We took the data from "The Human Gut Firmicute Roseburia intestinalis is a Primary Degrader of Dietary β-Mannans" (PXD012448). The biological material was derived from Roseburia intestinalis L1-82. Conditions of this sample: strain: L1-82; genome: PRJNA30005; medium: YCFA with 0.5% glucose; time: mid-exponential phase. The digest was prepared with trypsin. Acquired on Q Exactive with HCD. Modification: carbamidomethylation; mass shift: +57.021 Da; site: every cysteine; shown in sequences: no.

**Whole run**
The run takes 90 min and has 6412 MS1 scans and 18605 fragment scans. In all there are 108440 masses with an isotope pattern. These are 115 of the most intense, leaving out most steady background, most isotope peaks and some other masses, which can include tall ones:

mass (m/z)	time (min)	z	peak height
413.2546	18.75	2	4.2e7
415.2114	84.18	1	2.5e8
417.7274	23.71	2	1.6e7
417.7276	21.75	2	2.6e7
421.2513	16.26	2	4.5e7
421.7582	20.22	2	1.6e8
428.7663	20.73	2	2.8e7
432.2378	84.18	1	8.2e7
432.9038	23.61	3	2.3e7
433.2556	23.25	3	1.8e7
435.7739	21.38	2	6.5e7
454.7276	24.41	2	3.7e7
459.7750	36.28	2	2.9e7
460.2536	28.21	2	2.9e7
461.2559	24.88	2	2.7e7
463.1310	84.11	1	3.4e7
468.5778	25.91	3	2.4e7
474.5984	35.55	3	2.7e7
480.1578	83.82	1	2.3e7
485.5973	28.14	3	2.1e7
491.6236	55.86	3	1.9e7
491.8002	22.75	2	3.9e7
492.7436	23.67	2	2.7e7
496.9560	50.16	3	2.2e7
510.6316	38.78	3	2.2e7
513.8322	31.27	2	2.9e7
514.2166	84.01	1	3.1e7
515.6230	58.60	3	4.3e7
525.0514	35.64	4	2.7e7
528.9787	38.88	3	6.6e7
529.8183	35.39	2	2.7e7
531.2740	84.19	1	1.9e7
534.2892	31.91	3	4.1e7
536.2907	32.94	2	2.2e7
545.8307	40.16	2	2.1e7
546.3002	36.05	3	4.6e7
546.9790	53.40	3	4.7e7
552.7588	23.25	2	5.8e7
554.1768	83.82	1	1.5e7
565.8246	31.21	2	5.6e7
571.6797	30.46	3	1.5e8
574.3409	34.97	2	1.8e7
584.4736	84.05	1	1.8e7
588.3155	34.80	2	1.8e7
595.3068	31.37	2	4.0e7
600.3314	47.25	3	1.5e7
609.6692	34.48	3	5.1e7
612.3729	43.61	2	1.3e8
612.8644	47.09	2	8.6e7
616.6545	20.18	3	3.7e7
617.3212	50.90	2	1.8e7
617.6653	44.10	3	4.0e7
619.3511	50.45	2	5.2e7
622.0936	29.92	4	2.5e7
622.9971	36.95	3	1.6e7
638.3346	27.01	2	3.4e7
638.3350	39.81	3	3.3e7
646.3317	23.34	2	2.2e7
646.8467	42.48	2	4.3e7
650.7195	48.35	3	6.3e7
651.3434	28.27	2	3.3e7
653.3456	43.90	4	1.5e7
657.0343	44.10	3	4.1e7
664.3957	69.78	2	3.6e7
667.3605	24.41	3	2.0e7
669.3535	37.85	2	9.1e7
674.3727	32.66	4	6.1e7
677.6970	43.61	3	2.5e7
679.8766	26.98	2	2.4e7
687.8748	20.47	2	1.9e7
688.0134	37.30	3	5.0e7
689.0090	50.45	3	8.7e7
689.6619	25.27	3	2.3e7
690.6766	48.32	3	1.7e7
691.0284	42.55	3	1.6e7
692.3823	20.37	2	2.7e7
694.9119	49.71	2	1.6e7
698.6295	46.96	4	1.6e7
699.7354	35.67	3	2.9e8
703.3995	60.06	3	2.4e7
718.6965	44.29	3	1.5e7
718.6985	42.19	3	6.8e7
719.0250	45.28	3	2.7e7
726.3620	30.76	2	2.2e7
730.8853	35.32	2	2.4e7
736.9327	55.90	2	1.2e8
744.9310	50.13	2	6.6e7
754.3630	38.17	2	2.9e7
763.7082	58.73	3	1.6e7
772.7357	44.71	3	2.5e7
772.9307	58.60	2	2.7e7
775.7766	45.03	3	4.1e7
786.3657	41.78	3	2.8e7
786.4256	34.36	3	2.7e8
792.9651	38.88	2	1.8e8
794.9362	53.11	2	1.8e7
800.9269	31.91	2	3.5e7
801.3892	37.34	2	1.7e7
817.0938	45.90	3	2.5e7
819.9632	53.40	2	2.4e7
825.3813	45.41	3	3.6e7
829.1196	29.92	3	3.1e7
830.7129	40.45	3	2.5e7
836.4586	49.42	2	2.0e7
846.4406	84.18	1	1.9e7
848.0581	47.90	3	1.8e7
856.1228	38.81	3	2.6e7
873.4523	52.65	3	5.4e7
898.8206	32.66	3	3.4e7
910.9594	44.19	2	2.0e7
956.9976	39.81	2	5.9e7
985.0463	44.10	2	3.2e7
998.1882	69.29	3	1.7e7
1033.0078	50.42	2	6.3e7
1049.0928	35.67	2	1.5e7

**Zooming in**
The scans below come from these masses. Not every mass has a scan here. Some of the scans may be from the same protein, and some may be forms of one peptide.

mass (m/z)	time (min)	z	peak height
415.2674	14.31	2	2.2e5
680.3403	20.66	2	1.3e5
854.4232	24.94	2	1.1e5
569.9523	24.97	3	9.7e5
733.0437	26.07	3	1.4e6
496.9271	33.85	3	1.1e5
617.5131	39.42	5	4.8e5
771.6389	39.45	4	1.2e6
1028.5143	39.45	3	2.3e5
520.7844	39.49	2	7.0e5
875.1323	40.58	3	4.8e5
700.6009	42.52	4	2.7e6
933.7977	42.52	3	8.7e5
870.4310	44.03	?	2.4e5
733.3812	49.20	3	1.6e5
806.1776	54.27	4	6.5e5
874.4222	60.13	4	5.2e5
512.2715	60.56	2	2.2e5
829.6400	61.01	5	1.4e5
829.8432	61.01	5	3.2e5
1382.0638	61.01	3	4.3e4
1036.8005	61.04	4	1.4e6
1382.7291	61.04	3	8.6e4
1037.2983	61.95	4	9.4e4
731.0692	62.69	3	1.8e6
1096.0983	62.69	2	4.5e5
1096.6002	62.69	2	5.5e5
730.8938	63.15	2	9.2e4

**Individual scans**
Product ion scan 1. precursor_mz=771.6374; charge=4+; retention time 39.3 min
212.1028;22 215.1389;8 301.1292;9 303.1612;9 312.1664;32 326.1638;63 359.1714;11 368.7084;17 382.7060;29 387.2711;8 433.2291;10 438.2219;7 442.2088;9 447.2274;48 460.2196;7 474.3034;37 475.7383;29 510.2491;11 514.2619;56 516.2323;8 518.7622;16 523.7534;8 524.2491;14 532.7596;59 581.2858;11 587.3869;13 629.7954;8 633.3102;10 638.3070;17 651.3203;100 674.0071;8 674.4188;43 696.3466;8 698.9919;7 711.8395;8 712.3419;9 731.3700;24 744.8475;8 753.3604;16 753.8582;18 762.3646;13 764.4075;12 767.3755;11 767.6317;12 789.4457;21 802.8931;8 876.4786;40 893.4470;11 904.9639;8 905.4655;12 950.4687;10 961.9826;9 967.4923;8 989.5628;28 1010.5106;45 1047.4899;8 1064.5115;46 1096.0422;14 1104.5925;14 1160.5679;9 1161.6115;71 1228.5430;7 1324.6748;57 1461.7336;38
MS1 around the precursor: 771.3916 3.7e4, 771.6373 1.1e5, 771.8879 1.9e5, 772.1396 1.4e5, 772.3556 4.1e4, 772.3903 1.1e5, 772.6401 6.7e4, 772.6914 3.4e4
Proposed peptide: ERIDHLEGNPNFTVHYGDLSDSLSLVR (98%)
Fragment matches: 212.10 = NP internal, 301.13 = HY internal, 326.16 = b5(2+), 359.17 = PNF internal, 382.71 = b6(2+), 387.27 = y3, 438.22 = b7-18(2+), 447.23 = b7(2+), 460.22 = PNFT internal, 474.30 = y4, 475.74 = b8(2+), 514.26 = b4, 523.75 = b9-18(2+), 524.25 = b9-17(2+), 532.76 = b9(2+), 581.29 = b10(2+), 587.39 = y5, 629.80 = b11-17(2+), 633.31 = b5-18, 638.31 = b11(2+), 651.32 = b5, 674.01 = y18(3+), 674.42 = y6, 696.35 = PNFTVH internal, 698.99 = b18(3+), 711.84 = b12(2+), 712.34 = b12(2+) 13C, 731.37 = y13(2+), 753.36 = b13-18(2+), 753.86 = b13-17(2+), 762.36 = b13(2+), 764.41 = b6, 767.38 = precursor-17(4+), 767.63 = precursor-17(4+) 13C, 789.45 = y7, 802.89 = b14-18(2+), 876.48 = y8, 893.45 = b7, 904.96 = y16(2+), 905.47 = y16(2+) 13C, 950.47 = b8, 961.98 = y17(2+), 989.56 = y9, 1010.51 = y18(2+), 1047.49 = b9-17, 1064.51 = b9, 1096.04 = y20(2+), 1104.59 = y10, 1160.57 = y21(2+), 1161.61 = y11, 1324.67 = y12, 1461.73 = y13

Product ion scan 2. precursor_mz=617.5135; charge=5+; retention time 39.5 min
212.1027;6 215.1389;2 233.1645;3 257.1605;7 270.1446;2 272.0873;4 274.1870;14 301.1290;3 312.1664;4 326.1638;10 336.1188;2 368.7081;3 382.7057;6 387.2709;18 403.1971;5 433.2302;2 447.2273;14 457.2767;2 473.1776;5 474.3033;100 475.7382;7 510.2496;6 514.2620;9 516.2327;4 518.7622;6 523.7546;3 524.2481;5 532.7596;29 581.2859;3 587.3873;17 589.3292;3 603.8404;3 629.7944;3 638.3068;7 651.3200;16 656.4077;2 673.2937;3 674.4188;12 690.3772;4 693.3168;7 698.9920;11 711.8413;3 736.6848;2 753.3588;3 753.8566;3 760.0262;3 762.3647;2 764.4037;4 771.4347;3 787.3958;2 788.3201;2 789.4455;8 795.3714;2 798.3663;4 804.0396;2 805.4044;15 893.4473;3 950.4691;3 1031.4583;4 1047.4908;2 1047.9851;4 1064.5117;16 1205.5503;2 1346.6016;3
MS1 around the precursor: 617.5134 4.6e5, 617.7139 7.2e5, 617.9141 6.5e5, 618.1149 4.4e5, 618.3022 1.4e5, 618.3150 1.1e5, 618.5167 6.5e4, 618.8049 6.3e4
Same neutral mass as scan 1, in a different charge state and at about the same time. Recurring here: scan 1's b12(2+), b13(2+), b18(3+), y3, y4, y5, y6 and y7.
Proposed peptide: ERIDHLEGNPNFTVHYGDLSDSLSLVR (99%)
Fragment matches: 212.10 = NP internal, 257.16 = y2-17, 274.19 = y2, 301.13 = HY internal, 326.16 = b5(2+), 336.12 = YGD internal, 382.71 = b6(2+), 387.27 = y3, 447.23 = b7(2+), 457.28 = y4-17, 473.18 = HYGD internal, 474.30 = y4, 475.74 = b8(2+), 514.26 = b4, 523.75 = b9-18(2+), 524.25 = b9-17(2+), 532.76 = b9(2+), 581.29 = b10(2+), 587.39 = y5, 629.79 = b11-17(2+), 638.31 = b11(2+), 651.32 = b5, 656.41 = y6-18, 674.42 = y6, 698.99 = b18(3+), 711.84 = b12(2+), 736.68 = b19(3+), 753.36 = b13-18(2+), 753.86 = b13-17(2+), 762.36 = b13(2+), 764.40 = b6, 771.43 = y7-18, 789.45 = y7, 804.04 = b21(3+), 893.45 = b7, 950.47 = b8, 1047.49 = b9-17, 1047.99 = b18(2+), 1064.51 = b9, 1205.55 = b21(2+)

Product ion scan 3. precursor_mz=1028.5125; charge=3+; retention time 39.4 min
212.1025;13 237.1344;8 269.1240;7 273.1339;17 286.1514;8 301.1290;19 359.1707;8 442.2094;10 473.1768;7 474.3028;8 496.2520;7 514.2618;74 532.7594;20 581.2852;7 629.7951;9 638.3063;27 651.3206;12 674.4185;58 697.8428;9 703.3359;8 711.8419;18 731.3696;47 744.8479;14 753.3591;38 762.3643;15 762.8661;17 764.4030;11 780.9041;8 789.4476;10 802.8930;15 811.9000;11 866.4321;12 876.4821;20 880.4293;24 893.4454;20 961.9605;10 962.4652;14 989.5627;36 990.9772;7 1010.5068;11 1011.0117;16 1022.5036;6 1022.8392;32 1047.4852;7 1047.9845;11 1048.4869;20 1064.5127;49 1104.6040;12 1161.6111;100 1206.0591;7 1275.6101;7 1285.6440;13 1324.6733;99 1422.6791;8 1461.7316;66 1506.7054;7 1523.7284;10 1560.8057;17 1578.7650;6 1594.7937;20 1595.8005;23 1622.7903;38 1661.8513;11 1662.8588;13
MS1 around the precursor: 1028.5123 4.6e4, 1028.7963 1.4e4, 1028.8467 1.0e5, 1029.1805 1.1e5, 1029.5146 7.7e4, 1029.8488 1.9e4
Same neutral mass as scan 1, in a different charge state and at about the same time. The peaks in common include scan 1's y7, y8, y9, y11, y12, y13, y13(2+) and y18(2+).
Proposed peptide: ERIDHLEGNPNFTVHYGDLSDSLSLVR (99%)
Fragment matches: 212.10 = NP internal, 237.13 = VH internal, 269.12 = b2-17, 273.13 = HY-28 internal, 286.15 = b2, 301.13 = HY internal, 359.17 = PNF internal, 473.18 = HYGD internal, 474.30 = y4, 496.25 = b4-18, 514.26 = b4, 532.76 = b9(2+), 581.29 = b10(2+), 629.80 = b11-17(2+), 638.31 = b11(2+), 651.32 = b5, 674.42 = y6, 711.84 = b12(2+), 731.37 = y13(2+), 753.36 = b13-18(2+), 762.36 = b13(2+), 762.87 = b13(2+) 13C, 764.40 = b6, 780.90 = y14(2+), 789.45 = y7, 802.89 = b14-18(2+), 811.90 = b14(2+), 876.48 = y8, 880.43 = b15(2+), 893.45 = b7, 961.96 = b16(2+), 962.47 = b16(2+) 13C, 989.56 = y9, 1010.51 = y18(2+), 1011.01 = y18(2+) 13C, 1022.50 = precursor-18(3+), 1022.84 = precursor-17(3+), 1047.49 = b9-17, 1047.98 = b18(2+), 1048.49 = b18(2+) 13C, 1064.51 = b9, 1161.61 = y11, 1275.61 = b11, 1285.64 = y23(2+), 1324.67 = y12, 1422.68 = b12, 1461.73 = y13, 1506.71 = b13-17, 1523.73 = b13, 1560.81 = y14, 1594.79 = a14, 1595.80 = a14 13C, 1622.79 = b14, 1661.85 = y15, 1662.86 = y15 13C

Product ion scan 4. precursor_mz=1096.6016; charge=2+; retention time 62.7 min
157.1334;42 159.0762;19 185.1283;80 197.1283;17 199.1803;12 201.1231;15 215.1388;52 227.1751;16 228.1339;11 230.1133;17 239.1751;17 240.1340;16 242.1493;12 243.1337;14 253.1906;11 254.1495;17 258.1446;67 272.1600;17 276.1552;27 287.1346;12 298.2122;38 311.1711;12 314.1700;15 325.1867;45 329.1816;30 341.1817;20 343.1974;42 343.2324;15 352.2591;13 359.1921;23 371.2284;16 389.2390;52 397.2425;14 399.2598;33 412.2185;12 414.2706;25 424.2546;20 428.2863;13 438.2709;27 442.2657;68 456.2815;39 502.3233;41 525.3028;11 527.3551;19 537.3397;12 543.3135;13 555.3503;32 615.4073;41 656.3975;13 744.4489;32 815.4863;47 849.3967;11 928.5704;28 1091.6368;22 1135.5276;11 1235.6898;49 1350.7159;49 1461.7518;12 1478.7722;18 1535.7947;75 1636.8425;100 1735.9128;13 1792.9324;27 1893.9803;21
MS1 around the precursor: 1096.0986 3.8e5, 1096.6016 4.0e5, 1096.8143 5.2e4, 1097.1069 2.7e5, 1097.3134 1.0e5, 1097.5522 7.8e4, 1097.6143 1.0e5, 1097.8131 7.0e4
Proposed peptide: ALITGVTGQDGSYLAELLLEK via the M+1 peak (99%)
Fragment matches: 157.13 = a2, 159.08 = TG internal, 185.13 = b2, 197.13 = IT-18 internal, 199.18 = LI-28 internal, 201.12 = VT internal, 215.14 = IT internal, 227.18 = LI internal, 243.13 = EL internal, 254.15 = ITG-18 internal, 258.14 = y2-18, 272.16 = ITG internal, 276.16 = y2, 287.13 = TGQ internal, 298.21 = b3, 314.17 = LAE internal, 359.19 = TGVT internal, 371.23 = y3-18, 389.24 = y3, 399.26 = b4, 428.29 = a5, 438.27 = b5-18, 456.28 = b5, 502.32 = y4, 527.36 = a6, 537.34 = b6-18, 555.35 = b6, 615.41 = y5, 656.40 = b7, 744.45 = y6, 815.49 = y7, 928.57 = y8, 1091.64 = y9, 1235.69 = y11, 1350.72 = y12, 1461.75 = y13-17, 1478.77 = y13, 1535.79 = y14, 1636.84 = y15, 1735.91 = y16, 1792.93 = y17, 1893.98 = y18

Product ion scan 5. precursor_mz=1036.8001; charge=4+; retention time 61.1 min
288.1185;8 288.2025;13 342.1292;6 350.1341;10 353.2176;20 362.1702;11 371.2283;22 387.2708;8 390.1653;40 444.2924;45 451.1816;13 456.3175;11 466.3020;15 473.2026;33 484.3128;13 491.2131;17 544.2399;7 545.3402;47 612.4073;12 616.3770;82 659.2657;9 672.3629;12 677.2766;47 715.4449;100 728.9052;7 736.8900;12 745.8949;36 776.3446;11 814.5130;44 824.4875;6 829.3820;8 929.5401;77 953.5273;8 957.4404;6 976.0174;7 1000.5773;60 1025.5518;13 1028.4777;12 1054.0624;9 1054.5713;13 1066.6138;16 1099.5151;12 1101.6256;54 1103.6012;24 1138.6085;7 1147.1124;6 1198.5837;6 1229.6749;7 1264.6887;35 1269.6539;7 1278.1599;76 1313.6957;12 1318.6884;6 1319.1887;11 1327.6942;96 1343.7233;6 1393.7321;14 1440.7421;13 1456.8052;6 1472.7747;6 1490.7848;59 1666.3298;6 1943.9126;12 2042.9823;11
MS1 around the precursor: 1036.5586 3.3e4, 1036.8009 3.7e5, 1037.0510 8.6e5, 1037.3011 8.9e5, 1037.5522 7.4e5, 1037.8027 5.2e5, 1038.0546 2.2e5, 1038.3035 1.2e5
Proposed peptide: LIGSIKPDEIYNLAAQSHVGVSFDVPEYTADVVATGVLR (99%)
Fragment matches: 288.12 = TAD internal, 288.20 = y2, 342.13 = PDE internal, 350.13 = SFD internal, 353.22 = b4-18, 362.17 = FDV internal, 371.23 = b4, 387.27 = y3, 390.17 = PEY internal, 444.29 = y4, 451.18 = YTAD internal, 456.32 = a5, 466.30 = b5-18, 484.31 = b5, 491.21 = PEYT internal, 545.34 = y5, 612.41 = b6, 616.38 = y6, 672.36 = b12(2+), 677.28 = PEYTAD internal, 715.44 = y7, 728.91 = b13(2+), 736.89 = y14-18(2+), 745.89 = y14(2+), 814.51 = y8, 824.49 = b8, 929.54 = y9, 953.53 = b9, 976.02 = b18(2+), 1000.58 = y10, 1025.55 = b19(2+), 1054.06 = b20(2+), 1054.57 = b20(2+) 13C, 1066.61 = b10, 1101.63 = y11, 1103.60 = b21(2+), 1138.61 = b22-17(2+), 1147.11 = b22(2+), 1229.67 = b11, 1264.69 = y12, 1269.65 = b24-17(2+), 1278.16 = b24(2+), 1318.69 = b25-18(2+), 1319.19 = b25-17(2+), 1327.69 = b25(2+), 1343.72 = b12, 1393.73 = y13, 1440.74 = b27(2+), 1456.81 = b13, 1472.77 = y14-18, 1490.78 = y14

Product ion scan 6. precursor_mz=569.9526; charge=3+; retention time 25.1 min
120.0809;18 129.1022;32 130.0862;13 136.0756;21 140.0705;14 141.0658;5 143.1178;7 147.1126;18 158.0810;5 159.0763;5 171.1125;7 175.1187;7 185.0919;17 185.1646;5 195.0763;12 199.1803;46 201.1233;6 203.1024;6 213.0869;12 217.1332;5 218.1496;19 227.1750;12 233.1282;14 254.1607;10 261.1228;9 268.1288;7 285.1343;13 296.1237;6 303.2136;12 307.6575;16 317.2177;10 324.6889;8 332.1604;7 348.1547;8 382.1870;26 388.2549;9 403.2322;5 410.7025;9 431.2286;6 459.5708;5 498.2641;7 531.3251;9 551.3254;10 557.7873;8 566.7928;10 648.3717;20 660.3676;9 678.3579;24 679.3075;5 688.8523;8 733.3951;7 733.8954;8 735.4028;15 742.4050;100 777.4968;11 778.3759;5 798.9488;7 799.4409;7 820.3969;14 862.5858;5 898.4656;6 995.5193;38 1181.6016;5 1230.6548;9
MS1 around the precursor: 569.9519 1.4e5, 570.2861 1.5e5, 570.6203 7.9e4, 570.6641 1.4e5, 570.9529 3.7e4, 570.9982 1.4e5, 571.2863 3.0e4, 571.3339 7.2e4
Proposed peptide: ETTPFHPYSPYAVAK (99%)
Fragment matches: 120.08 = immonium F, 129.10 = y1-18, 130.09 = y1-17, 136.08 = immonium Y, 147.11 = y1, 201.12 = y2-17, 203.10 = a2, 213.09 = b2-18, 218.15 = y2, 317.22 = y3, 324.69 = y6(2+), 332.16 = PYA internal, 348.15 = PYS internal, 382.19 = PFH internal, 388.25 = y4, 431.23 = PYAV internal, 459.57 = y12(3+), 498.26 = y9(2+), 557.79 = y10-18(2+), 566.79 = y10(2+), 648.37 = y6, 679.31 = PYSPYA internal, 688.85 = y12(2+), 735.40 = y7, 898.47 = y8, 995.52 = y9
Probably co-isolated: LLPRPISICEIDRK/3 at m/z 570.66, with 227.18 = b2, 303.21 = y2, 531.33 = y4, 660.37 = y5, 777.50 = b7, 820.40 = y6, 1230.65 = y10

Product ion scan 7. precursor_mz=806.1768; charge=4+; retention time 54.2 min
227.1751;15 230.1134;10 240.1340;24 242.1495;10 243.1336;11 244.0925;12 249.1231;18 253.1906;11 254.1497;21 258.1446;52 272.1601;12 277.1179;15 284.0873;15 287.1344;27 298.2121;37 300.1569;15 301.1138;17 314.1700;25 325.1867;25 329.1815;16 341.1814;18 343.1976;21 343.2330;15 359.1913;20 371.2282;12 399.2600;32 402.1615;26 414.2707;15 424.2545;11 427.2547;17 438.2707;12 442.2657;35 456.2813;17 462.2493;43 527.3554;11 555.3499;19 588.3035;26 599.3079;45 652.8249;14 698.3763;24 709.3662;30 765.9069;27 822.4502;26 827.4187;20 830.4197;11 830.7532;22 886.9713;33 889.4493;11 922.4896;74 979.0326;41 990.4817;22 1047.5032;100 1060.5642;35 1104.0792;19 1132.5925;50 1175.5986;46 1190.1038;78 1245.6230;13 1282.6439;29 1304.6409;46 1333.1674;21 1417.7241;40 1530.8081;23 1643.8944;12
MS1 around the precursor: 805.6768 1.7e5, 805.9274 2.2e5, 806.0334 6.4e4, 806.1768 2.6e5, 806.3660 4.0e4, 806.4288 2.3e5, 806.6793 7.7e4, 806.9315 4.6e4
Proposed peptide: ALITGVTGQDGSYLAELLLEKGYEVHGMVR via the M+2 peak (99%)
Fragment matches: 227.18 = LI internal, 240.13 = EK-18 internal, 243.13 = EL internal, 244.09 = QD internal, 254.15 = ITG-18 internal, 258.14 = EK internal, 272.16 = ITG internal, 287.13 = TGQ internal, 298.21 = b3, 300.16 = y5(2+), 301.11 = GQD internal, 314.17 = LAE internal, 341.18 = y6-17(2+), 359.19 = TGVT internal, 371.23 = LEK internal, 399.26 = b4, 402.16 = TGQD internal, 427.25 = LAEL internal, 438.27 = b5-18, 456.28 = b5, 462.25 = y4, 527.36 = a6, 555.35 = b6, 588.30 = y10(2+), 599.31 = y5, 652.82 = y11(2+), 698.38 = y6, 709.37 = y12(2+), 765.91 = y13(2+), 822.45 = y14(2+), 827.42 = y7, 886.97 = y15(2+), 922.49 = y16(2+), 979.03 = y17(2+), 990.48 = y8, 1047.50 = y9, 1060.56 = y18(2+), 1104.08 = y19(2+), 1132.59 = y20(2+), 1175.60 = y10, 1190.10 = y21(2+), 1282.64 = y23(2+), 1304.64 = y11, 1333.17 = y24(2+), 1417.72 = y12, 1530.81 = y13, 1643.89 = y14

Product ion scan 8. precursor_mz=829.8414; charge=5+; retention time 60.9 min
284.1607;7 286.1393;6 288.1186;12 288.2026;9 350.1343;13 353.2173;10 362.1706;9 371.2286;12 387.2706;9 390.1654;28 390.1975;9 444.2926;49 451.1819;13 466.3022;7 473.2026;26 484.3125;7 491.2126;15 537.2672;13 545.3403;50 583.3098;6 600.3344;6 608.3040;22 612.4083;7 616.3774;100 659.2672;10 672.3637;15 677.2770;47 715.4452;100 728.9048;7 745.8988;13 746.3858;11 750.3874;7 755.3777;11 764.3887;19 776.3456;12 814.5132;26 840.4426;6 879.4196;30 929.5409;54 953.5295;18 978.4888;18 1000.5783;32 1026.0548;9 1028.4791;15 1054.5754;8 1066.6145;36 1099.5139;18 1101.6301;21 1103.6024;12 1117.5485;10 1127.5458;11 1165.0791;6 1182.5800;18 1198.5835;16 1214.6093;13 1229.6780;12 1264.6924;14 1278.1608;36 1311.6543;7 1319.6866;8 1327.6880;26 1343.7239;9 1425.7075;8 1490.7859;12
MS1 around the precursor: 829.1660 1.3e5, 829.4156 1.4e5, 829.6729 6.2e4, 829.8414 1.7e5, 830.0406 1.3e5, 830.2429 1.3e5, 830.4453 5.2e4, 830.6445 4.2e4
Proposed peptide: LIGSIKPDEIYNLAAQSHVGVSFDVPEYTADVVATGVLR via the M+1 peak (99%)
Fragment matches: 286.14 = ADV internal, 288.12 = TAD internal, 288.20 = y2, 350.13 = SFD internal, 353.22 = b4-18, 362.17 = FDV internal, 371.23 = b4, 387.27 = y3, 390.17 = PEY internal, 444.29 = y4, 451.18 = YTAD internal, 466.30 = b5-18, 484.31 = b5, 491.21 = PEYT internal, 545.34 = y5, 612.41 = b6, 616.38 = y6, 672.36 = b12(2+), 677.28 = PEYTAD internal, 715.45 = y7, 728.90 = b13(2+), 745.90 = y14(2+), 814.51 = y8, 929.54 = y9, 953.53 = b9, 1000.58 = y10, 1066.61 = b10, 1101.63 = y11, 1103.60 = b21(2+), 1229.68 = b11, 1264.69 = y12, 1278.16 = b24(2+), 1327.69 = b25(2+), 1343.72 = b12, 1490.79 = y14

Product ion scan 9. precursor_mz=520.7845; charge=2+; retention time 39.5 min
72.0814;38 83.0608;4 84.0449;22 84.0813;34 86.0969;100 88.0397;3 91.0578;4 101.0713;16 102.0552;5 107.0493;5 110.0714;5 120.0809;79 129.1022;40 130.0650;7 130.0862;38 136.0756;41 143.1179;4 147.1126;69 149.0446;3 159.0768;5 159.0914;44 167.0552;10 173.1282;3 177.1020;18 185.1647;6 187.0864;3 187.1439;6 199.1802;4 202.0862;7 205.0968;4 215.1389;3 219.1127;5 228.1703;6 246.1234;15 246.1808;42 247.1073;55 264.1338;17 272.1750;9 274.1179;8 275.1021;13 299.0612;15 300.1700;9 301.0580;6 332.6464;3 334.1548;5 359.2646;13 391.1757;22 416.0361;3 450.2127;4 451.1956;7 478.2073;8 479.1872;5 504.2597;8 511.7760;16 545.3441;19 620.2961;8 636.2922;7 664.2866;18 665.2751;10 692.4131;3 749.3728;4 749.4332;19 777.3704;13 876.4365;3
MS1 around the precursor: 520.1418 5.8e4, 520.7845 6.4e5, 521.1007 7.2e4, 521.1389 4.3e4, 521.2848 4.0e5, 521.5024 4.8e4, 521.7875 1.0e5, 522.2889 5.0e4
Proposed peptide: QYGFWIVK (99%)
Fragment matches: 72.08 = immonium V, 84.04 = immonium Q-17, 84.08 = immonium K-17, 86.10 = immonium L/I, 101.07 = a1, 120.08 = immonium F, 129.10 = y1-18, 130.09 = y1-17, 136.08 = immonium Y, 147.11 = y1, 159.09 = immonium W, 177.10 = GF-28 internal, 205.10 = GF internal, 228.17 = y2-18, 246.18 = y2, 264.13 = a2, 272.18 = WI-28 internal, 274.12 = b2-18, 275.10 = b2-17, 300.17 = WI internal, 334.15 = FW internal, 359.26 = y3, 391.18 = GFW internal, 478.21 = b4-18, 479.19 = b4-17, 504.26 = GFWI internal, 511.78 = precursor-18(2+), 545.34 = y4, 664.29 = b5-18, 665.28 = b5-17, 692.41 = y5, 749.43 = y6, 777.37 = b6-18, 876.44 = b7-18

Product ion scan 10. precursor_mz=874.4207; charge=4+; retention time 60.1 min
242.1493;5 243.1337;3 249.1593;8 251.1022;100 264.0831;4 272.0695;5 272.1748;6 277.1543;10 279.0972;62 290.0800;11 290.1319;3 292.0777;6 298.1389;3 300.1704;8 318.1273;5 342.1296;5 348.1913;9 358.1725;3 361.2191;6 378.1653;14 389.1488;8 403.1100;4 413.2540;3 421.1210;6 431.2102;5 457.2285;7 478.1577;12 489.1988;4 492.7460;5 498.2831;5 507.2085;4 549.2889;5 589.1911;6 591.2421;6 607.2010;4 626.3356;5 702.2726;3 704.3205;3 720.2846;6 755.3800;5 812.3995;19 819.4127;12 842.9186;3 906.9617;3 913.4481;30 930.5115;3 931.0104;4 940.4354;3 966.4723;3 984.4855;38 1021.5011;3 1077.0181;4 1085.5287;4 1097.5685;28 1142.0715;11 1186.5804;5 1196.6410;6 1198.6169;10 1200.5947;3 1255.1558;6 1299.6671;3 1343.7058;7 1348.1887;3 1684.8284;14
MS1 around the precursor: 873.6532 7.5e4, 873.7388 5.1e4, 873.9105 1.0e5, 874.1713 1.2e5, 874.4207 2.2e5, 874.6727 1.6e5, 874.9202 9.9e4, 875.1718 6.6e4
Proposed peptide: DYVECMWLILQNDKPEDFVIATGEQHSVR via the M+2 peak (99%)
Fragment matches: 242.15 = LQ internal, 251.10 = a2, 264.08 = CM-28 internal, 272.07 = EC-18 internal, 272.17 = WL-28 internal, 279.10 = b2, 290.08 = EC internal, 290.13 = MW-28 internal, 292.08 = CM internal, 300.17 = WL internal, 318.13 = MW internal, 342.13 = PED internal, 358.17 = NDK internal, 361.22 = y3, 378.17 = b3, 389.15 = VEC internal, 403.11 = ECM-18 internal, 413.25 = WLI internal, 421.12 = ECM internal, 431.21 = MWL internal, 457.23 = y8(2+), 478.16 = CMW internal, 489.20 = b4-18, 492.75 = y9(2+), 498.28 = y4, 507.21 = b4, 549.29 = y10(2+), 591.24 = CMWL internal, 607.20 = ECMW internal, 626.34 = y5, 755.38 = y6, 812.40 = y7, 842.92 = y15(2+), 906.96 = y16(2+), 913.45 = y8, 966.47 = y9-18, 984.49 = y9, 1021.50 = y18(2+), 1077.02 = y19-17(2+), 1085.53 = y19(2+), 1097.57 = y10, 1142.07 = y20(2+), 1196.64 = y11, 1198.62 = y21(2+), 1255.16 = y22(2+), 1343.71 = y12, 1348.19 = y23(2+), 1684.83 = y15

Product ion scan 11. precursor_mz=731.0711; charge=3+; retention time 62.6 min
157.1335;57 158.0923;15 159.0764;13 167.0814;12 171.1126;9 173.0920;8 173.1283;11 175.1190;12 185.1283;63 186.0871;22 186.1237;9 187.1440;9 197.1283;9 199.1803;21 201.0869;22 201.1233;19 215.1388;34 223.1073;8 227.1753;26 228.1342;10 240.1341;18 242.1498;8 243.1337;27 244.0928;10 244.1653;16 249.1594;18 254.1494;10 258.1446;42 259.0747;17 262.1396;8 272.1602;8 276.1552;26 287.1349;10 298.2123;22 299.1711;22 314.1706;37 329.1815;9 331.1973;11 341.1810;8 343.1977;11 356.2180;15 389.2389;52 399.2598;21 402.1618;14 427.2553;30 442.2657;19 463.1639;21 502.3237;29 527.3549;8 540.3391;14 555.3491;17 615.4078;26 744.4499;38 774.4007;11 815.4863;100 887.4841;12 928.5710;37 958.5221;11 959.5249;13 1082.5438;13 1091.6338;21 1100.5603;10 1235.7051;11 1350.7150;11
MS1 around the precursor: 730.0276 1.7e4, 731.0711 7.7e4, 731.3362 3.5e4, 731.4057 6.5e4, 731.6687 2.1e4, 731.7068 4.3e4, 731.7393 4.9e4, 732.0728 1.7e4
Proposed peptide: ALITGVTGQDGSYLAELLLEK (99%)
Fragment matches: 157.13 = a2, 158.09 = GQ-28 internal, 159.08 = TG internal, 173.09 = AE-28 internal, 173.13 = VT-28 internal, 185.13 = b2, 186.09 = GQ internal, 187.14 = IT-28 internal, 197.13 = IT-18 internal, 199.18 = LI-28 internal, 201.09 = AE internal, 201.12 = VT internal, 215.14 = IT internal, 227.18 = LI internal, 243.13 = EL internal, 244.09 = QD internal, 254.15 = ITG-18 internal, 258.14 = y2-18, 272.16 = ITG internal, 276.16 = y2, 287.13 = TGQ internal, 298.21 = b3, 314.17 = LAE internal, 356.22 = ELL internal, 389.24 = y3, 399.26 = b4, 402.16 = TGQD internal, 427.26 = LAEL internal, 502.32 = y4, 527.35 = a6, 555.35 = b6, 615.41 = y5, 744.45 = y6, 815.49 = y7, 928.57 = y8, 1082.54 = b12-18, 1091.63 = y9, 1100.56 = b12, 1350.72 = y12

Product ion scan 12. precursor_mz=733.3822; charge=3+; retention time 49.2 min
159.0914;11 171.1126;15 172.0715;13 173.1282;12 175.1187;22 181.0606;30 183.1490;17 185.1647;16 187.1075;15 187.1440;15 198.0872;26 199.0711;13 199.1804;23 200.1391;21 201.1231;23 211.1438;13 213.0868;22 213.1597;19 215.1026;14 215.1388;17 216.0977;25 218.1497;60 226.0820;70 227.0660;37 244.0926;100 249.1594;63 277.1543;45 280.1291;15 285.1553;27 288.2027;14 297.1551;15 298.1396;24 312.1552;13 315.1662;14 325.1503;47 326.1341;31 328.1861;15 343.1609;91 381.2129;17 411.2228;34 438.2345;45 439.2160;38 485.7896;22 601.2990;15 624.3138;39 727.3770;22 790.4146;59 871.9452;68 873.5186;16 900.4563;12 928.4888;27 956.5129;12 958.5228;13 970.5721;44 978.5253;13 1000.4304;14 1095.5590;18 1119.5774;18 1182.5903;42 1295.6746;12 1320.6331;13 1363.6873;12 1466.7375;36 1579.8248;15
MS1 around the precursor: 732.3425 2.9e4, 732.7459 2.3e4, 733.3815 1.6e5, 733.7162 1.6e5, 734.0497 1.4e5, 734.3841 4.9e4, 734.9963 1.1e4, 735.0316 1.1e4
Proposed peptide: QDVLYLGNLSSLRDWGYAK (99%)
Fragment matches: 159.09 = immonium W, 171.11 = LG internal, 172.07 = GN internal, 185.16 = VL-28 internal, 187.11 = DV-28 internal, 200.14 = y2-18, 201.12 = y2-17, 213.16 = VL internal, 215.10 = DV internal, 216.10 = a2, 218.15 = y2, 226.08 = b2-18, 227.07 = b2-17, 244.09 = b2, 249.16 = LY-28 internal, 277.15 = LY internal, 285.16 = LGN internal, 315.17 = a3, 325.15 = b3-18, 326.13 = b3-17, 328.19 = DVL internal, 343.16 = b3, 381.21 = y3, 438.23 = y4, 439.22 = b4-17, 601.30 = b5-18, 624.31 = y5, 727.38 = precursor-18(3+), 790.41 = y14(2+), 871.95 = y15(2+), 900.46 = b16-18(2+), 928.49 = y16(2+), 1095.56 = y9, 1182.59 = y10, 1295.67 = y11, 1466.74 = y13, 1579.82 = y14

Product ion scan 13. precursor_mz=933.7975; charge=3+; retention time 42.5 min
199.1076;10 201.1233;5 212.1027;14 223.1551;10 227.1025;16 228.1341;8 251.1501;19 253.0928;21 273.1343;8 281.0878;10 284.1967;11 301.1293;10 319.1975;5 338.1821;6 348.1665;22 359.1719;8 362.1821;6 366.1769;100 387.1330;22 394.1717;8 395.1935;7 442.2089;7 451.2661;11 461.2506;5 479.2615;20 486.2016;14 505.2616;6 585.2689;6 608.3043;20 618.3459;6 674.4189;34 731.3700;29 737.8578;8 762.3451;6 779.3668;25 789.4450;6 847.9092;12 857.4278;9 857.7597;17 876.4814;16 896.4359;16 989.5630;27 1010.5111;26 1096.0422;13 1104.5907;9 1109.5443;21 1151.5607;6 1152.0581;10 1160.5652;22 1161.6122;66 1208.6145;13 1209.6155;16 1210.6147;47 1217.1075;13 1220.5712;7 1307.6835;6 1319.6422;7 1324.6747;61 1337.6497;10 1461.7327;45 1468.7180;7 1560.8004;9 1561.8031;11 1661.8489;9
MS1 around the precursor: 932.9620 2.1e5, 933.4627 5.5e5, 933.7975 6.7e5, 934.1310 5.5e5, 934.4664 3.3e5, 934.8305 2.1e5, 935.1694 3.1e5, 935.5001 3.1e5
Proposed peptide: IDHLEGNPNFTVHYGDLSDSLSLVR via the M+1 peak (99%)
Fragment matches: 201.12 = a2, 212.10 = NP internal, 223.16 = HL-28 internal, 251.15 = HL internal, 253.09 = DH internal, 273.13 = HY-28 internal, 301.13 = HY internal, 338.18 = a3, 348.17 = b3-18, 359.17 = PNF internal, 366.18 = b3, 451.27 = a4, 461.25 = b4-18, 479.26 = b4, 608.30 = b5, 674.42 = y6, 731.37 = y13(2+), 737.86 = b13(2+), 762.35 = b7-17, 779.37 = b7, 789.45 = y7, 857.43 = y23(3+), 857.76 = y23(3+) 13C, 876.48 = y8, 989.56 = y9, 1010.51 = y18(2+), 1096.04 = y20(2+), 1104.59 = y10, 1151.56 = y21-18(2+), 1152.06 = y21-17(2+), 1160.57 = y21(2+), 1161.61 = y11, 1217.11 = y22(2+), 1220.57 = b11-18, 1319.64 = b12-18, 1324.67 = y12, 1337.65 = b12, 1461.73 = y13, 1560.80 = y14, 1561.80 = y14 13C, 1661.85 = y15

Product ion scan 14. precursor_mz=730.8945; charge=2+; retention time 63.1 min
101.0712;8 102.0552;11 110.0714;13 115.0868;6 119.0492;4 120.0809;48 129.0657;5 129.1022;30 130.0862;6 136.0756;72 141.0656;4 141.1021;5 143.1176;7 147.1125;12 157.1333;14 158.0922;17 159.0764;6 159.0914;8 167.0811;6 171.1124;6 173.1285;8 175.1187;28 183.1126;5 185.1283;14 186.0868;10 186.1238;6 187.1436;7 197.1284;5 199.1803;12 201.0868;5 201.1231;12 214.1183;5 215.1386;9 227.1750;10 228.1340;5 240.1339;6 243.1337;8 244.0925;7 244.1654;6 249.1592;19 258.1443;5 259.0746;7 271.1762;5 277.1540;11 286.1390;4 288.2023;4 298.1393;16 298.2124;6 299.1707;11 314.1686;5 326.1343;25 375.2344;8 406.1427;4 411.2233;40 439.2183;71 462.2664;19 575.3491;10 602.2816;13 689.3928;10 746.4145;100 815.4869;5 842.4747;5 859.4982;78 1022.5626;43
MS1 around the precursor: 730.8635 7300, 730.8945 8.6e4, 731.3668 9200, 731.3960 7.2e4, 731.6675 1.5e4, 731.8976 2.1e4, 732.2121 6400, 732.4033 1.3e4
Proposed peptide: (-17.03)-QDVLYLGNLSSLR (99%)
Fragment matches: 101.07 = immonium Q, 136.08 = immonium Y, 143.12 = LG-28 internal, 158.09 = y1-17, 171.11 = LG internal, 173.13 = LS-28 internal, 175.12 = y1, 183.11 = LS-18 internal, 201.12 = LS internal, 228.13 = NL internal, 249.16 = LY-28 internal, 271.18 = y2-17, 277.15 = LY internal, 288.20 = y2, 298.14 = a3, 326.13 = b3, 375.23 = y3, 411.22 = a4, 439.22 = b4, 462.27 = y4, 575.35 = y5, 602.28 = b5, 689.39 = y6, 746.41 = y7, 842.47 = y8-17, 859.50 = y8, 1022.56 = y9

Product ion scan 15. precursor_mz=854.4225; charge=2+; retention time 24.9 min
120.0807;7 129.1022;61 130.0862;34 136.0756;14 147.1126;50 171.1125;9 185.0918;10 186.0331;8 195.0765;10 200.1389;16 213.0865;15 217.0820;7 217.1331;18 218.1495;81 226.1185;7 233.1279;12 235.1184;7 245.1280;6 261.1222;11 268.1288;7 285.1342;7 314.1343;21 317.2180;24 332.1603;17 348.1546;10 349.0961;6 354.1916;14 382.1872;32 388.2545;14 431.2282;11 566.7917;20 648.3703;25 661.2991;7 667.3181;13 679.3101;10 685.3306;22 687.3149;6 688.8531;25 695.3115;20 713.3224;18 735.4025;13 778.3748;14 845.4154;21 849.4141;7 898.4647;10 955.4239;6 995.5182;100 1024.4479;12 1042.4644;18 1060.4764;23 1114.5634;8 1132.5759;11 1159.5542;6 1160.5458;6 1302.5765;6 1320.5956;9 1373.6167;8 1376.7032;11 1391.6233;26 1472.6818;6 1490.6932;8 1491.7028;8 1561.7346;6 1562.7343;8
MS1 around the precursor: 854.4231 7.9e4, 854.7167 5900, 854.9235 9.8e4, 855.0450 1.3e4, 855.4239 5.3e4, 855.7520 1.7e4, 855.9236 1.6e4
The same neutral mass as scan 6, at another charge and at about the same time. Shared peaks include that scan's y3, y4, y6, y7, y8, y9, y10(2+) and y12(2+).
Proposed peptide: ETTPFHPYSPYAVAK (99%)
Fragment matches: 120.08 = immonium F, 129.10 = y1-18, 130.09 = y1-17, 136.08 = immonium Y, 147.11 = y1, 171.11 = AV internal, 185.09 = SP internal, 200.14 = y2-18, 213.09 = b2-18, 217.13 = PF-28 internal, 218.15 = y2, 233.13 = PY-28 internal, 235.12 = HP internal, 245.13 = PF internal, 261.12 = PY internal, 285.13 = FH internal, 314.13 = b3-18, 317.22 = y3, 332.16 = PYA internal, 348.15 = PYS internal, 382.19 = PFH internal, 388.25 = y4, 431.23 = PYAV internal, 566.79 = y10(2+), 648.37 = y6, 679.31 = PYSPYA internal, 685.33 = a6, 687.31 = b12-18(2+), 688.85 = y12(2+), 695.31 = b6-18, 713.32 = b6, 735.40 = y7, 845.42 = precursor-18(2+), 898.46 = y8, 955.42 = b8-18, 995.52 = y9, 1042.46 = b9-18, 1060.48 = b9, 1114.56 = y10-18, 1132.58 = y10, 1302.58 = b11-18, 1320.60 = b11, 1373.62 = b12-18, 1376.70 = y12, 1391.62 = b12, 1472.68 = b13-18, 1490.69 = b13, 1491.70 = b13 13C, 1561.73 = b14, 1562.73 = b14 13C

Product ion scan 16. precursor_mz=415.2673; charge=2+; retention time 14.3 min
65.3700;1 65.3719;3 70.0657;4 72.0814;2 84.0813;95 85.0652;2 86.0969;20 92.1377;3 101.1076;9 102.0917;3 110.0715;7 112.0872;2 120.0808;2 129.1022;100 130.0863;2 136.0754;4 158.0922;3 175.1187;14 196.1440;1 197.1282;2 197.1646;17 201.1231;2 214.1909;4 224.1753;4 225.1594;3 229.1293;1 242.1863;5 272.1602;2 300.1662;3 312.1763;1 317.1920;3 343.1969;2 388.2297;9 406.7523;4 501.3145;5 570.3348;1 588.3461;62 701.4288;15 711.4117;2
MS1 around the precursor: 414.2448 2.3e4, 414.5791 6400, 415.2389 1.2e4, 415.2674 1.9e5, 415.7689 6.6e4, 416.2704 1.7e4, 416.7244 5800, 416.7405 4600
Proposed peptide: KISLAAAR (99%)
Fragment matches: 84.08 = immonium K-17, 86.10 = immonium L/I, 101.11 = a1, 112.09 = immonium R-17, 158.09 = y1-17, 175.12 = y1, 214.19 = a2, 224.18 = b2-18, 225.16 = b2-17, 229.13 = y2-17, 242.19 = b2, 272.16 = SLA internal, 300.17 = y3-17, 317.19 = y3, 343.20 = SLAA internal, 388.23 = y4, 406.75 = precursor-17(2+), 501.31 = y5, 570.33 = y6-18, 588.35 = y6, 701.43 = y7

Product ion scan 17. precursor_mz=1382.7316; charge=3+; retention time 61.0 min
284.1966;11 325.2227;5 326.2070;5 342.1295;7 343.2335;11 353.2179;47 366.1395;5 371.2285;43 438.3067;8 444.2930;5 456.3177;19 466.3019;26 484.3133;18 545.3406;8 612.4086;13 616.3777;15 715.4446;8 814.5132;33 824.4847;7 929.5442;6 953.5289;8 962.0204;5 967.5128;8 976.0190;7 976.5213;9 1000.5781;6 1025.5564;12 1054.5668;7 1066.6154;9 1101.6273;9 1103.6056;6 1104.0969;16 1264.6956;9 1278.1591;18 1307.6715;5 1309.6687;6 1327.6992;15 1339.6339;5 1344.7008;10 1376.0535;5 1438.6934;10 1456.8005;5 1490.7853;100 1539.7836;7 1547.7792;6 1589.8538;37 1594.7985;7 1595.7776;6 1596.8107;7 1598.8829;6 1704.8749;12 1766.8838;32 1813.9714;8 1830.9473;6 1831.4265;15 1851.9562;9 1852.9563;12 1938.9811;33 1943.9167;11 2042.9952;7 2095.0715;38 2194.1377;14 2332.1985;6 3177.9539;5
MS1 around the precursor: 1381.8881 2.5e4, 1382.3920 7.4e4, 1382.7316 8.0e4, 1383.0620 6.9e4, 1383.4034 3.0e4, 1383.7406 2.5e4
Proposed peptide: LIGSIKPDEIYNLAAQSHVGVSFDVPEYTADVVATGVLR via the M+2 peak (99%)
Fragment matches: 284.20 = b3, 342.13 = PDE internal, 343.23 = a4, 353.22 = b4-18, 371.23 = b4, 444.29 = y4, 456.32 = a5, 466.30 = b5-18, 484.31 = b5, 545.34 = y5, 612.41 = b6, 616.38 = y6, 715.44 = y7, 814.51 = y8, 824.48 = b8, 929.54 = y9, 953.53 = b9, 967.51 = b18-17(2+), 976.02 = b18(2+), 976.52 = b18(2+) 13C, 1000.58 = y10, 1025.56 = b19(2+), 1066.62 = b10, 1101.63 = y11, 1103.61 = b21(2+), 1264.70 = y12, 1278.16 = b24(2+), 1327.70 = b25(2+), 1376.05 = precursor-18(3+), 1456.80 = b13, 1490.79 = y14, 1539.78 = y29(2+), 1589.85 = y15, 1598.88 = b15, 1704.87 = y16, 1766.88 = y33(2+), 1813.97 = b17, 1830.95 = y34(2+), 1851.96 = y17, 1852.96 = y17 13C, 1938.98 = y18, 2095.07 = y20, 2194.14 = y21

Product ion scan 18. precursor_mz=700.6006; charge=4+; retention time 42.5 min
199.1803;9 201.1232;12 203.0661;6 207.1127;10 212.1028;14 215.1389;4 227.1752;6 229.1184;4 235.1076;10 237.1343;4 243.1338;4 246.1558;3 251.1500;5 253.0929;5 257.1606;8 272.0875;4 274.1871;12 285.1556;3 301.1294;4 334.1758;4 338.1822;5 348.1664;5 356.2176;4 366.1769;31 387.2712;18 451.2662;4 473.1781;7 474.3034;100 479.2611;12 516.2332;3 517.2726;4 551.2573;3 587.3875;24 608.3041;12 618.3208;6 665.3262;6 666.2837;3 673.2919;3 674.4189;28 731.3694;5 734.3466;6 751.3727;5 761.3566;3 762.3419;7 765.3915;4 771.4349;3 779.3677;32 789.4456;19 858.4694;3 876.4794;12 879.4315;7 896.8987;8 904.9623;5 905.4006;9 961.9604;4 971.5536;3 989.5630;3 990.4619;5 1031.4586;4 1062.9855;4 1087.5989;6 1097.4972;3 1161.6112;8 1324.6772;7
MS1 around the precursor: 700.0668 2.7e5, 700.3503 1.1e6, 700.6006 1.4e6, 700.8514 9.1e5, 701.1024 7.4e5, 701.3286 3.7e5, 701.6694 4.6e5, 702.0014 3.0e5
Proposed peptide: IDHLEGNPNFTVHYGDLSDSLSLVR via the M+1 peak (99%)
Fragment matches: 201.12 = a2, 203.07 = SD internal, 212.10 = NP internal, 215.14 = LE-28 internal, 229.12 = b2, 237.13 = VH internal, 243.13 = LE internal, 251.15 = HL internal, 253.09 = DH internal, 257.16 = y2-17, 274.19 = y2, 301.13 = HY internal, 338.18 = a3, 348.17 = b3-18, 366.18 = b3, 387.27 = y3, 451.27 = a4, 473.18 = HYGD internal, 474.30 = y4, 479.26 = b4, 587.39 = y5, 608.30 = b5, 665.33 = b6, 674.42 = y6, 731.37 = y13(2+), 751.37 = a7, 761.36 = b7-18, 762.34 = b7-17, 771.43 = y7-18, 779.37 = b7, 789.45 = y7, 858.47 = y8-18, 876.48 = y8, 896.90 = b16-17(2+), 904.96 = y16(2+), 961.96 = b17(2+), 971.55 = y9-18, 989.56 = y9, 990.46 = b9, 1062.99 = b19(2+), 1097.50 = b20-18(2+), 1161.61 = y11, 1324.68 = y12

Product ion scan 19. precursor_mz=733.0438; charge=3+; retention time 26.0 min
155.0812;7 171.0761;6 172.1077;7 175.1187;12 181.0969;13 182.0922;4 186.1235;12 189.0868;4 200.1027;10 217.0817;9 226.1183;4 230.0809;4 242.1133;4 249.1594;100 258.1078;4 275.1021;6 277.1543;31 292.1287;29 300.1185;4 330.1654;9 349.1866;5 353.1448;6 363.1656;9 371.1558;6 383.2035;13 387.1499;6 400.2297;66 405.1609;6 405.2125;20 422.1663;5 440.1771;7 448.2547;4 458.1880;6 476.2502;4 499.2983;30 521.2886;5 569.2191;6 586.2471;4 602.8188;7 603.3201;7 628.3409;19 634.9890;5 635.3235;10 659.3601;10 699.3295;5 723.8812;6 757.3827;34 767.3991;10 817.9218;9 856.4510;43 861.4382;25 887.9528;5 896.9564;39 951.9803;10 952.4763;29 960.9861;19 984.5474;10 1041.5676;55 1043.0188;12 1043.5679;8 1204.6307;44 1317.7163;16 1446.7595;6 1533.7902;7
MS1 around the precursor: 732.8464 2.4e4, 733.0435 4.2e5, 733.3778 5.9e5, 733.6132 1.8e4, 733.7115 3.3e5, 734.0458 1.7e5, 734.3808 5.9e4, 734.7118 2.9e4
Proposed peptide: IYQASTSELYGKVEEVPQR (99%)
Fragment matches: 171.08 = ST-18 internal, 172.11 = QA-28 internal, 175.12 = y1, 186.12 = GK internal, 189.09 = ST internal, 200.10 = QA internal, 217.08 = SE internal, 226.12 = PQ internal, 249.16 = a2, 277.15 = b2, 292.13 = YQ internal, 330.17 = SEL internal, 349.19 = YGK internal, 363.17 = YQA internal, 383.20 = y3-17, 400.23 = y3, 405.16 = STSE internal, 405.21 = b3, 448.25 = a4, 476.25 = b4, 499.30 = y4, 521.29 = y9(2+), 602.82 = y10(2+), 603.32 = y10(2+) 13C, 628.34 = y5, 659.36 = y11(2+), 723.88 = y12(2+), 757.38 = y6, 767.40 = y13(2+), 817.92 = y14(2+), 856.45 = y7, 861.44 = y15(2+), 887.95 = y16-18(2+), 896.96 = y16(2+), 951.98 = y17-18(2+), 952.48 = y17-17(2+), 960.99 = y17(2+), 984.55 = y8, 1041.57 = y9, 1204.63 = y10, 1317.72 = y11, 1446.76 = y12, 1533.79 = y13

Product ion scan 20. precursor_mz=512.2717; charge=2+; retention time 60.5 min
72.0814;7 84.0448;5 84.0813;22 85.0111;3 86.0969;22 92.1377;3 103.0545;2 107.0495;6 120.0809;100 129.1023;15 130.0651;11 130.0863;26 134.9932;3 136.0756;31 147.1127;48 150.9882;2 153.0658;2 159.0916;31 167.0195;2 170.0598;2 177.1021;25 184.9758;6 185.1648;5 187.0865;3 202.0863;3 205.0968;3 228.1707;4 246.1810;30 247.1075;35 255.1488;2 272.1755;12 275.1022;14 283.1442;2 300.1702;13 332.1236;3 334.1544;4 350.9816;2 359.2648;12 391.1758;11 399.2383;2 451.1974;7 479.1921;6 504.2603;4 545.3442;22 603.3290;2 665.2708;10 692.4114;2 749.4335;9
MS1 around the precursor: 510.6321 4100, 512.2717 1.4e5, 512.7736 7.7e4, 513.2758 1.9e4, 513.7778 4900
Compared with scan 9, this peptide measures about 17.03 Da lighter. The peaks in common include that scan's y1, y2, y3, y4, y5 and y6.
Proposed peptide: (-17.03)-QYGFWIVK (99%)
Fragment matches: 72.08 = immonium V, 84.04 = a1, 84.08 = immonium K-17, 86.10 = immonium L/I, 120.08 = immonium F, 129.10 = y1-18, 130.09 = y1-17, 136.08 = immonium Y, 147.11 = y1, 159.09 = immonium W, 177.10 = GF-28 internal, 205.10 = GF internal, 228.17 = y2-18, 246.18 = y2, 247.11 = a2, 272.18 = WI-28 internal, 275.10 = b2, 300.17 = WI internal, 332.12 = b3, 334.15 = FW internal, 359.26 = y3, 391.18 = GFW internal, 399.24 = WIV internal, 451.20 = a4, 479.19 = b4, 504.26 = GFWI internal, 545.34 = y4, 665.27 = b5, 692.41 = y5, 749.43 = y6

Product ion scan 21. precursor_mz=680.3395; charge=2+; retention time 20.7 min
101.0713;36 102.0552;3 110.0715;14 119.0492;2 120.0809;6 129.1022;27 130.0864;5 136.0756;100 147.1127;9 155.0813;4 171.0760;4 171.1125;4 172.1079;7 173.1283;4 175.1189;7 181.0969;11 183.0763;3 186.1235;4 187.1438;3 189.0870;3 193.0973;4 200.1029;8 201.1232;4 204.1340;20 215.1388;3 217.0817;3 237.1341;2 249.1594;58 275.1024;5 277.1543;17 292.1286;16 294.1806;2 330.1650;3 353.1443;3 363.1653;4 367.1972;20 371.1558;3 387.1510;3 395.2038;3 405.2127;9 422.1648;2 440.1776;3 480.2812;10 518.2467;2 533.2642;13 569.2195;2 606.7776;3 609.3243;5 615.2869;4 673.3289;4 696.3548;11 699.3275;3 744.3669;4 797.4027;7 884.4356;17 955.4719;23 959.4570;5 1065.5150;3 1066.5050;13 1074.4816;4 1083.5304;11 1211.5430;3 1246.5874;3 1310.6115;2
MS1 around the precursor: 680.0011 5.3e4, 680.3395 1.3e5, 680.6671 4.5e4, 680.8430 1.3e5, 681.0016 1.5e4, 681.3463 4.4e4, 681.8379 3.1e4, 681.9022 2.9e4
Compared with scan 19, the neutral mass is about 837.45 Da lighter. Shared peaks include scan 19's b2 and b3. Moved by the same mass: that scan's y11 to 480.28 (y4 here), y12 to 609.32 (y5 here), y13 to 696.35 (y6 here).
Proposed peptide: IYQASTSELYGK (90%)
Fragment matches: 101.07 = immonium Q, 102.06 = immonium E, 129.10 = y1-18, 130.09 = y1-17, 136.08 = immonium Y, 147.11 = y1, 171.08 = ST-18 internal, 172.11 = QA-28 internal, 186.12 = y2-18, 189.09 = ST internal, 200.10 = QA internal, 204.13 = y2, 217.08 = SE internal, 249.16 = a2, 277.15 = b2, 292.13 = YQ internal, 330.17 = SEL internal, 363.17 = YQA internal, 367.20 = y3, 405.21 = b3, 480.28 = y4, 533.26 = y10-18(2+), 609.32 = y5, 615.29 = y11-17(2+), 696.35 = y6, 797.40 = y7, 884.44 = y8, 955.47 = y9, 1065.52 = y10-18, 1066.51 = y10-17, 1083.53 = y10, 1246.59 = y11

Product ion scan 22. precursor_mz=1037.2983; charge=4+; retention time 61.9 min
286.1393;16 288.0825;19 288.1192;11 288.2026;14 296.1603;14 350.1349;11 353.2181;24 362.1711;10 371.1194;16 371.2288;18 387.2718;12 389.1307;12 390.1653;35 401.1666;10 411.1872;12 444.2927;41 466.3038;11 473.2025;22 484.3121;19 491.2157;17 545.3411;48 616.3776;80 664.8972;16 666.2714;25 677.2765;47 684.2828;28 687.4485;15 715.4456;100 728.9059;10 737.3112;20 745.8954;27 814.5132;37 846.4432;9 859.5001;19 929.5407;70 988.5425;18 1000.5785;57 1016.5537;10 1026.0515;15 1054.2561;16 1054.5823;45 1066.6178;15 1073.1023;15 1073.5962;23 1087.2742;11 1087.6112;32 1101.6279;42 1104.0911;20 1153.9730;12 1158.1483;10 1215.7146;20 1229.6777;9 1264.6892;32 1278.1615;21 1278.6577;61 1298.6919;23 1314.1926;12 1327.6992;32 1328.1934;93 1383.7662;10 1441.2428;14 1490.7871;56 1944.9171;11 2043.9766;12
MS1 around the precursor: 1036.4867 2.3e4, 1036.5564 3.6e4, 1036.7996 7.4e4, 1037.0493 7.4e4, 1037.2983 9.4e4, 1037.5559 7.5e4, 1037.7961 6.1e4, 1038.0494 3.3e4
Proposed peptide: LIGSIKPDEIYNLAAQ(+0.98)SHVGVSFDVPEYTADVVATGVLR via the M+1 peak (50%) / LIGSIKPDEIYN(+0.98)LAAQSHVGVSFDVPEYTADVVATGVLR via the M+1 peak (25%) / LIGSIKPDEIYNLAAQSHVGVSFDVPEYTADVVATGVLR via the M+2 peak (15%)
The extra dalton could be deamidation or an isotope peak.
Fragment matches for the first candidate: 286.14 = ADV internal, 288.12 = AQ(+0.98)S internal, 288.20 = y2, 350.13 = SFD internal, 353.22 = b4-18, 362.17 = FDV internal, 371.23 = b4, 387.27 = y3, 390.17 = PEY internal, 444.29 = y4, 466.30 = b5-18, 484.31 = b5, 491.22 = PEYT internal, 545.34 = y5, 616.38 = y6, 677.28 = PEYTAD internal, 715.45 = y7, 728.91 = b13(2+), 745.90 = y14(2+), 814.51 = y8, 929.54 = y9, 1000.58 = y10, 1026.05 = b19(2+), 1066.62 = b10, 1101.63 = y11, 1104.09 = b21(2+), 1229.68 = b11, 1264.69 = y12, 1278.66 = b24(2+), 1328.19 = b25(2+), 1441.24 = b27(2+), 1490.79 = y14

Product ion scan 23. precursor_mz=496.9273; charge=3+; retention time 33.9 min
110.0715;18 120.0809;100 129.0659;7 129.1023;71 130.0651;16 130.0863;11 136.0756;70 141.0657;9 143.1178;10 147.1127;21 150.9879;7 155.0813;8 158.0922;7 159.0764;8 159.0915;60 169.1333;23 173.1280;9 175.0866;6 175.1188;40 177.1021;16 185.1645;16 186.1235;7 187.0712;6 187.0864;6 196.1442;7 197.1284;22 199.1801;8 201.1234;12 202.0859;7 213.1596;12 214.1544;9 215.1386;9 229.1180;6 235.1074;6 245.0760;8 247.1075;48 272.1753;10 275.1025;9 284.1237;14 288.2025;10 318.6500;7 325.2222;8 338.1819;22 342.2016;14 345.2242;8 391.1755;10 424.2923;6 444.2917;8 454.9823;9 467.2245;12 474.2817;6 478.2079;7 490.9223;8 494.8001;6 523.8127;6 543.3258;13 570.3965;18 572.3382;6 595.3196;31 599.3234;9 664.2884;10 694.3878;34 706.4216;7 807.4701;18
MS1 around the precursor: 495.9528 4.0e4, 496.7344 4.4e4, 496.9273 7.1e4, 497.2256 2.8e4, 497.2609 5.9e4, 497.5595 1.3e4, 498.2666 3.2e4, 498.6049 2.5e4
Relative to scan 9, this peptide measures about 448.21 Da heavier. Moved by the same mass: scan 9's y1 to 595.32 (y4 here), y2 to 694.39 (y5 here), y3 to 807.47 (y6 here).
Proposed peptide: QYGFWIVKEYR (99%)
Fragment matches: 120.08 = immonium F, 136.08 = immonium Y, 158.09 = y1-17, 159.09 = immonium W, 175.12 = y1, 185.16 = IV-28 internal, 213.16 = IV internal, 275.10 = b2-17, 338.18 = y2, 391.18 = GFW internal, 467.22 = y3, 478.21 = b4-18, 490.92 = precursor-18(3+), 595.32 = y4, 599.32 = y9(2+), 664.29 = b5-18, 694.39 = y5, 807.47 = y6

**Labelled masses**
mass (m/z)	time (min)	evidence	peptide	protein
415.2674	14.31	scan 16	KISLAAAR	gmd
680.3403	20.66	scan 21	IYQASTSELYGK	gmd
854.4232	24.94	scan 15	ETTPFHPYSPYAVAK	gmd
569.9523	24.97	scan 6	ETTPFHPYSPYAVAK	gmd
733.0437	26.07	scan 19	IYQASTSELYGKVEEVPQR	gmd
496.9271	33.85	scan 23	QYGFWIVKEYR	gmd
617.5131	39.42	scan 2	ERIDHLEGNPNFTVHYGDLSDSLSLVR	gmd
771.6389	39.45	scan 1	ERIDHLEGNPNFTVHYGDLSDSLSLVR	gmd
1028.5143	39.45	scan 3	ERIDHLEGNPNFTVHYGDLSDSLSLVR	gmd
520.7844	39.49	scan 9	QYGFWIVK	gmd
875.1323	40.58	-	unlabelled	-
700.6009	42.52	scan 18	IDHLEGNPNFTVHYGDLSDSLSLVR via the M+1 peak	gmd
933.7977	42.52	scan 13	IDHLEGNPNFTVHYGDLSDSLSLVR via the M+1 peak	gmd
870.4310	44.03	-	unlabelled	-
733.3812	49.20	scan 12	QDVLYLGNLSSLRDWGYAK	gmd
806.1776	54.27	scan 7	ALITGVTGQDGSYLAELLLEKGYEVHGMVR via the M+2 peak	gmd
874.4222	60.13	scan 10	DYVECMWLILQNDKPEDFVIATGEQHSVR via the M+2 peak	gmd
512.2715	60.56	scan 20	(-17.03)-QYGFWIVK	gmd
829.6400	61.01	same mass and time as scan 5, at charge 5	LIGSIKPDEIYNLAAQSHVGVSFDVPEYTADVVATGVLR	gmd
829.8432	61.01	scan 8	LIGSIKPDEIYNLAAQSHVGVSFDVPEYTADVVATGVLR via the M+1 peak	gmd
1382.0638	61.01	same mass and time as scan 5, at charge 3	LIGSIKPDEIYNLAAQSHVGVSFDVPEYTADVVATGVLR	gmd
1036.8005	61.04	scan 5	LIGSIKPDEIYNLAAQSHVGVSFDVPEYTADVVATGVLR	gmd
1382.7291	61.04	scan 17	LIGSIKPDEIYNLAAQSHVGVSFDVPEYTADVVATGVLR via the M+2 peak	gmd
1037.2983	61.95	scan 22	LIGSIKPDEIYNLAAQ(+0.98)SHVGVSFDVPEYTADVVATGVLR via the M+1 peak (uncertain)	gmd
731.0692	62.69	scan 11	ALITGVTGQDGSYLAELLLEK	gmd
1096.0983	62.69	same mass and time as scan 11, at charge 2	ALITGVTGQDGSYLAELLLEK	gmd
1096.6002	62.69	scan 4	ALITGVTGQDGSYLAELLLEK via the M+1 peak	gmd
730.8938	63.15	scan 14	(-17.03)-QDVLYLGNLSSLR	gmd

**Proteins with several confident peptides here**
- Scans 1, 2, 3, 4, 5, 6, 7, 8, 9, 10, 11, 12, 13, 14, 15, 16, 17, 18, 19, 20, 21, 22 and 23: 14 peptides of GDP-mannose 4,6-dehydratase (gmd, C7G787). These scans cover residues 5-34, 42-107, 123-167, 195-202 and 208-255 of its 344 residues.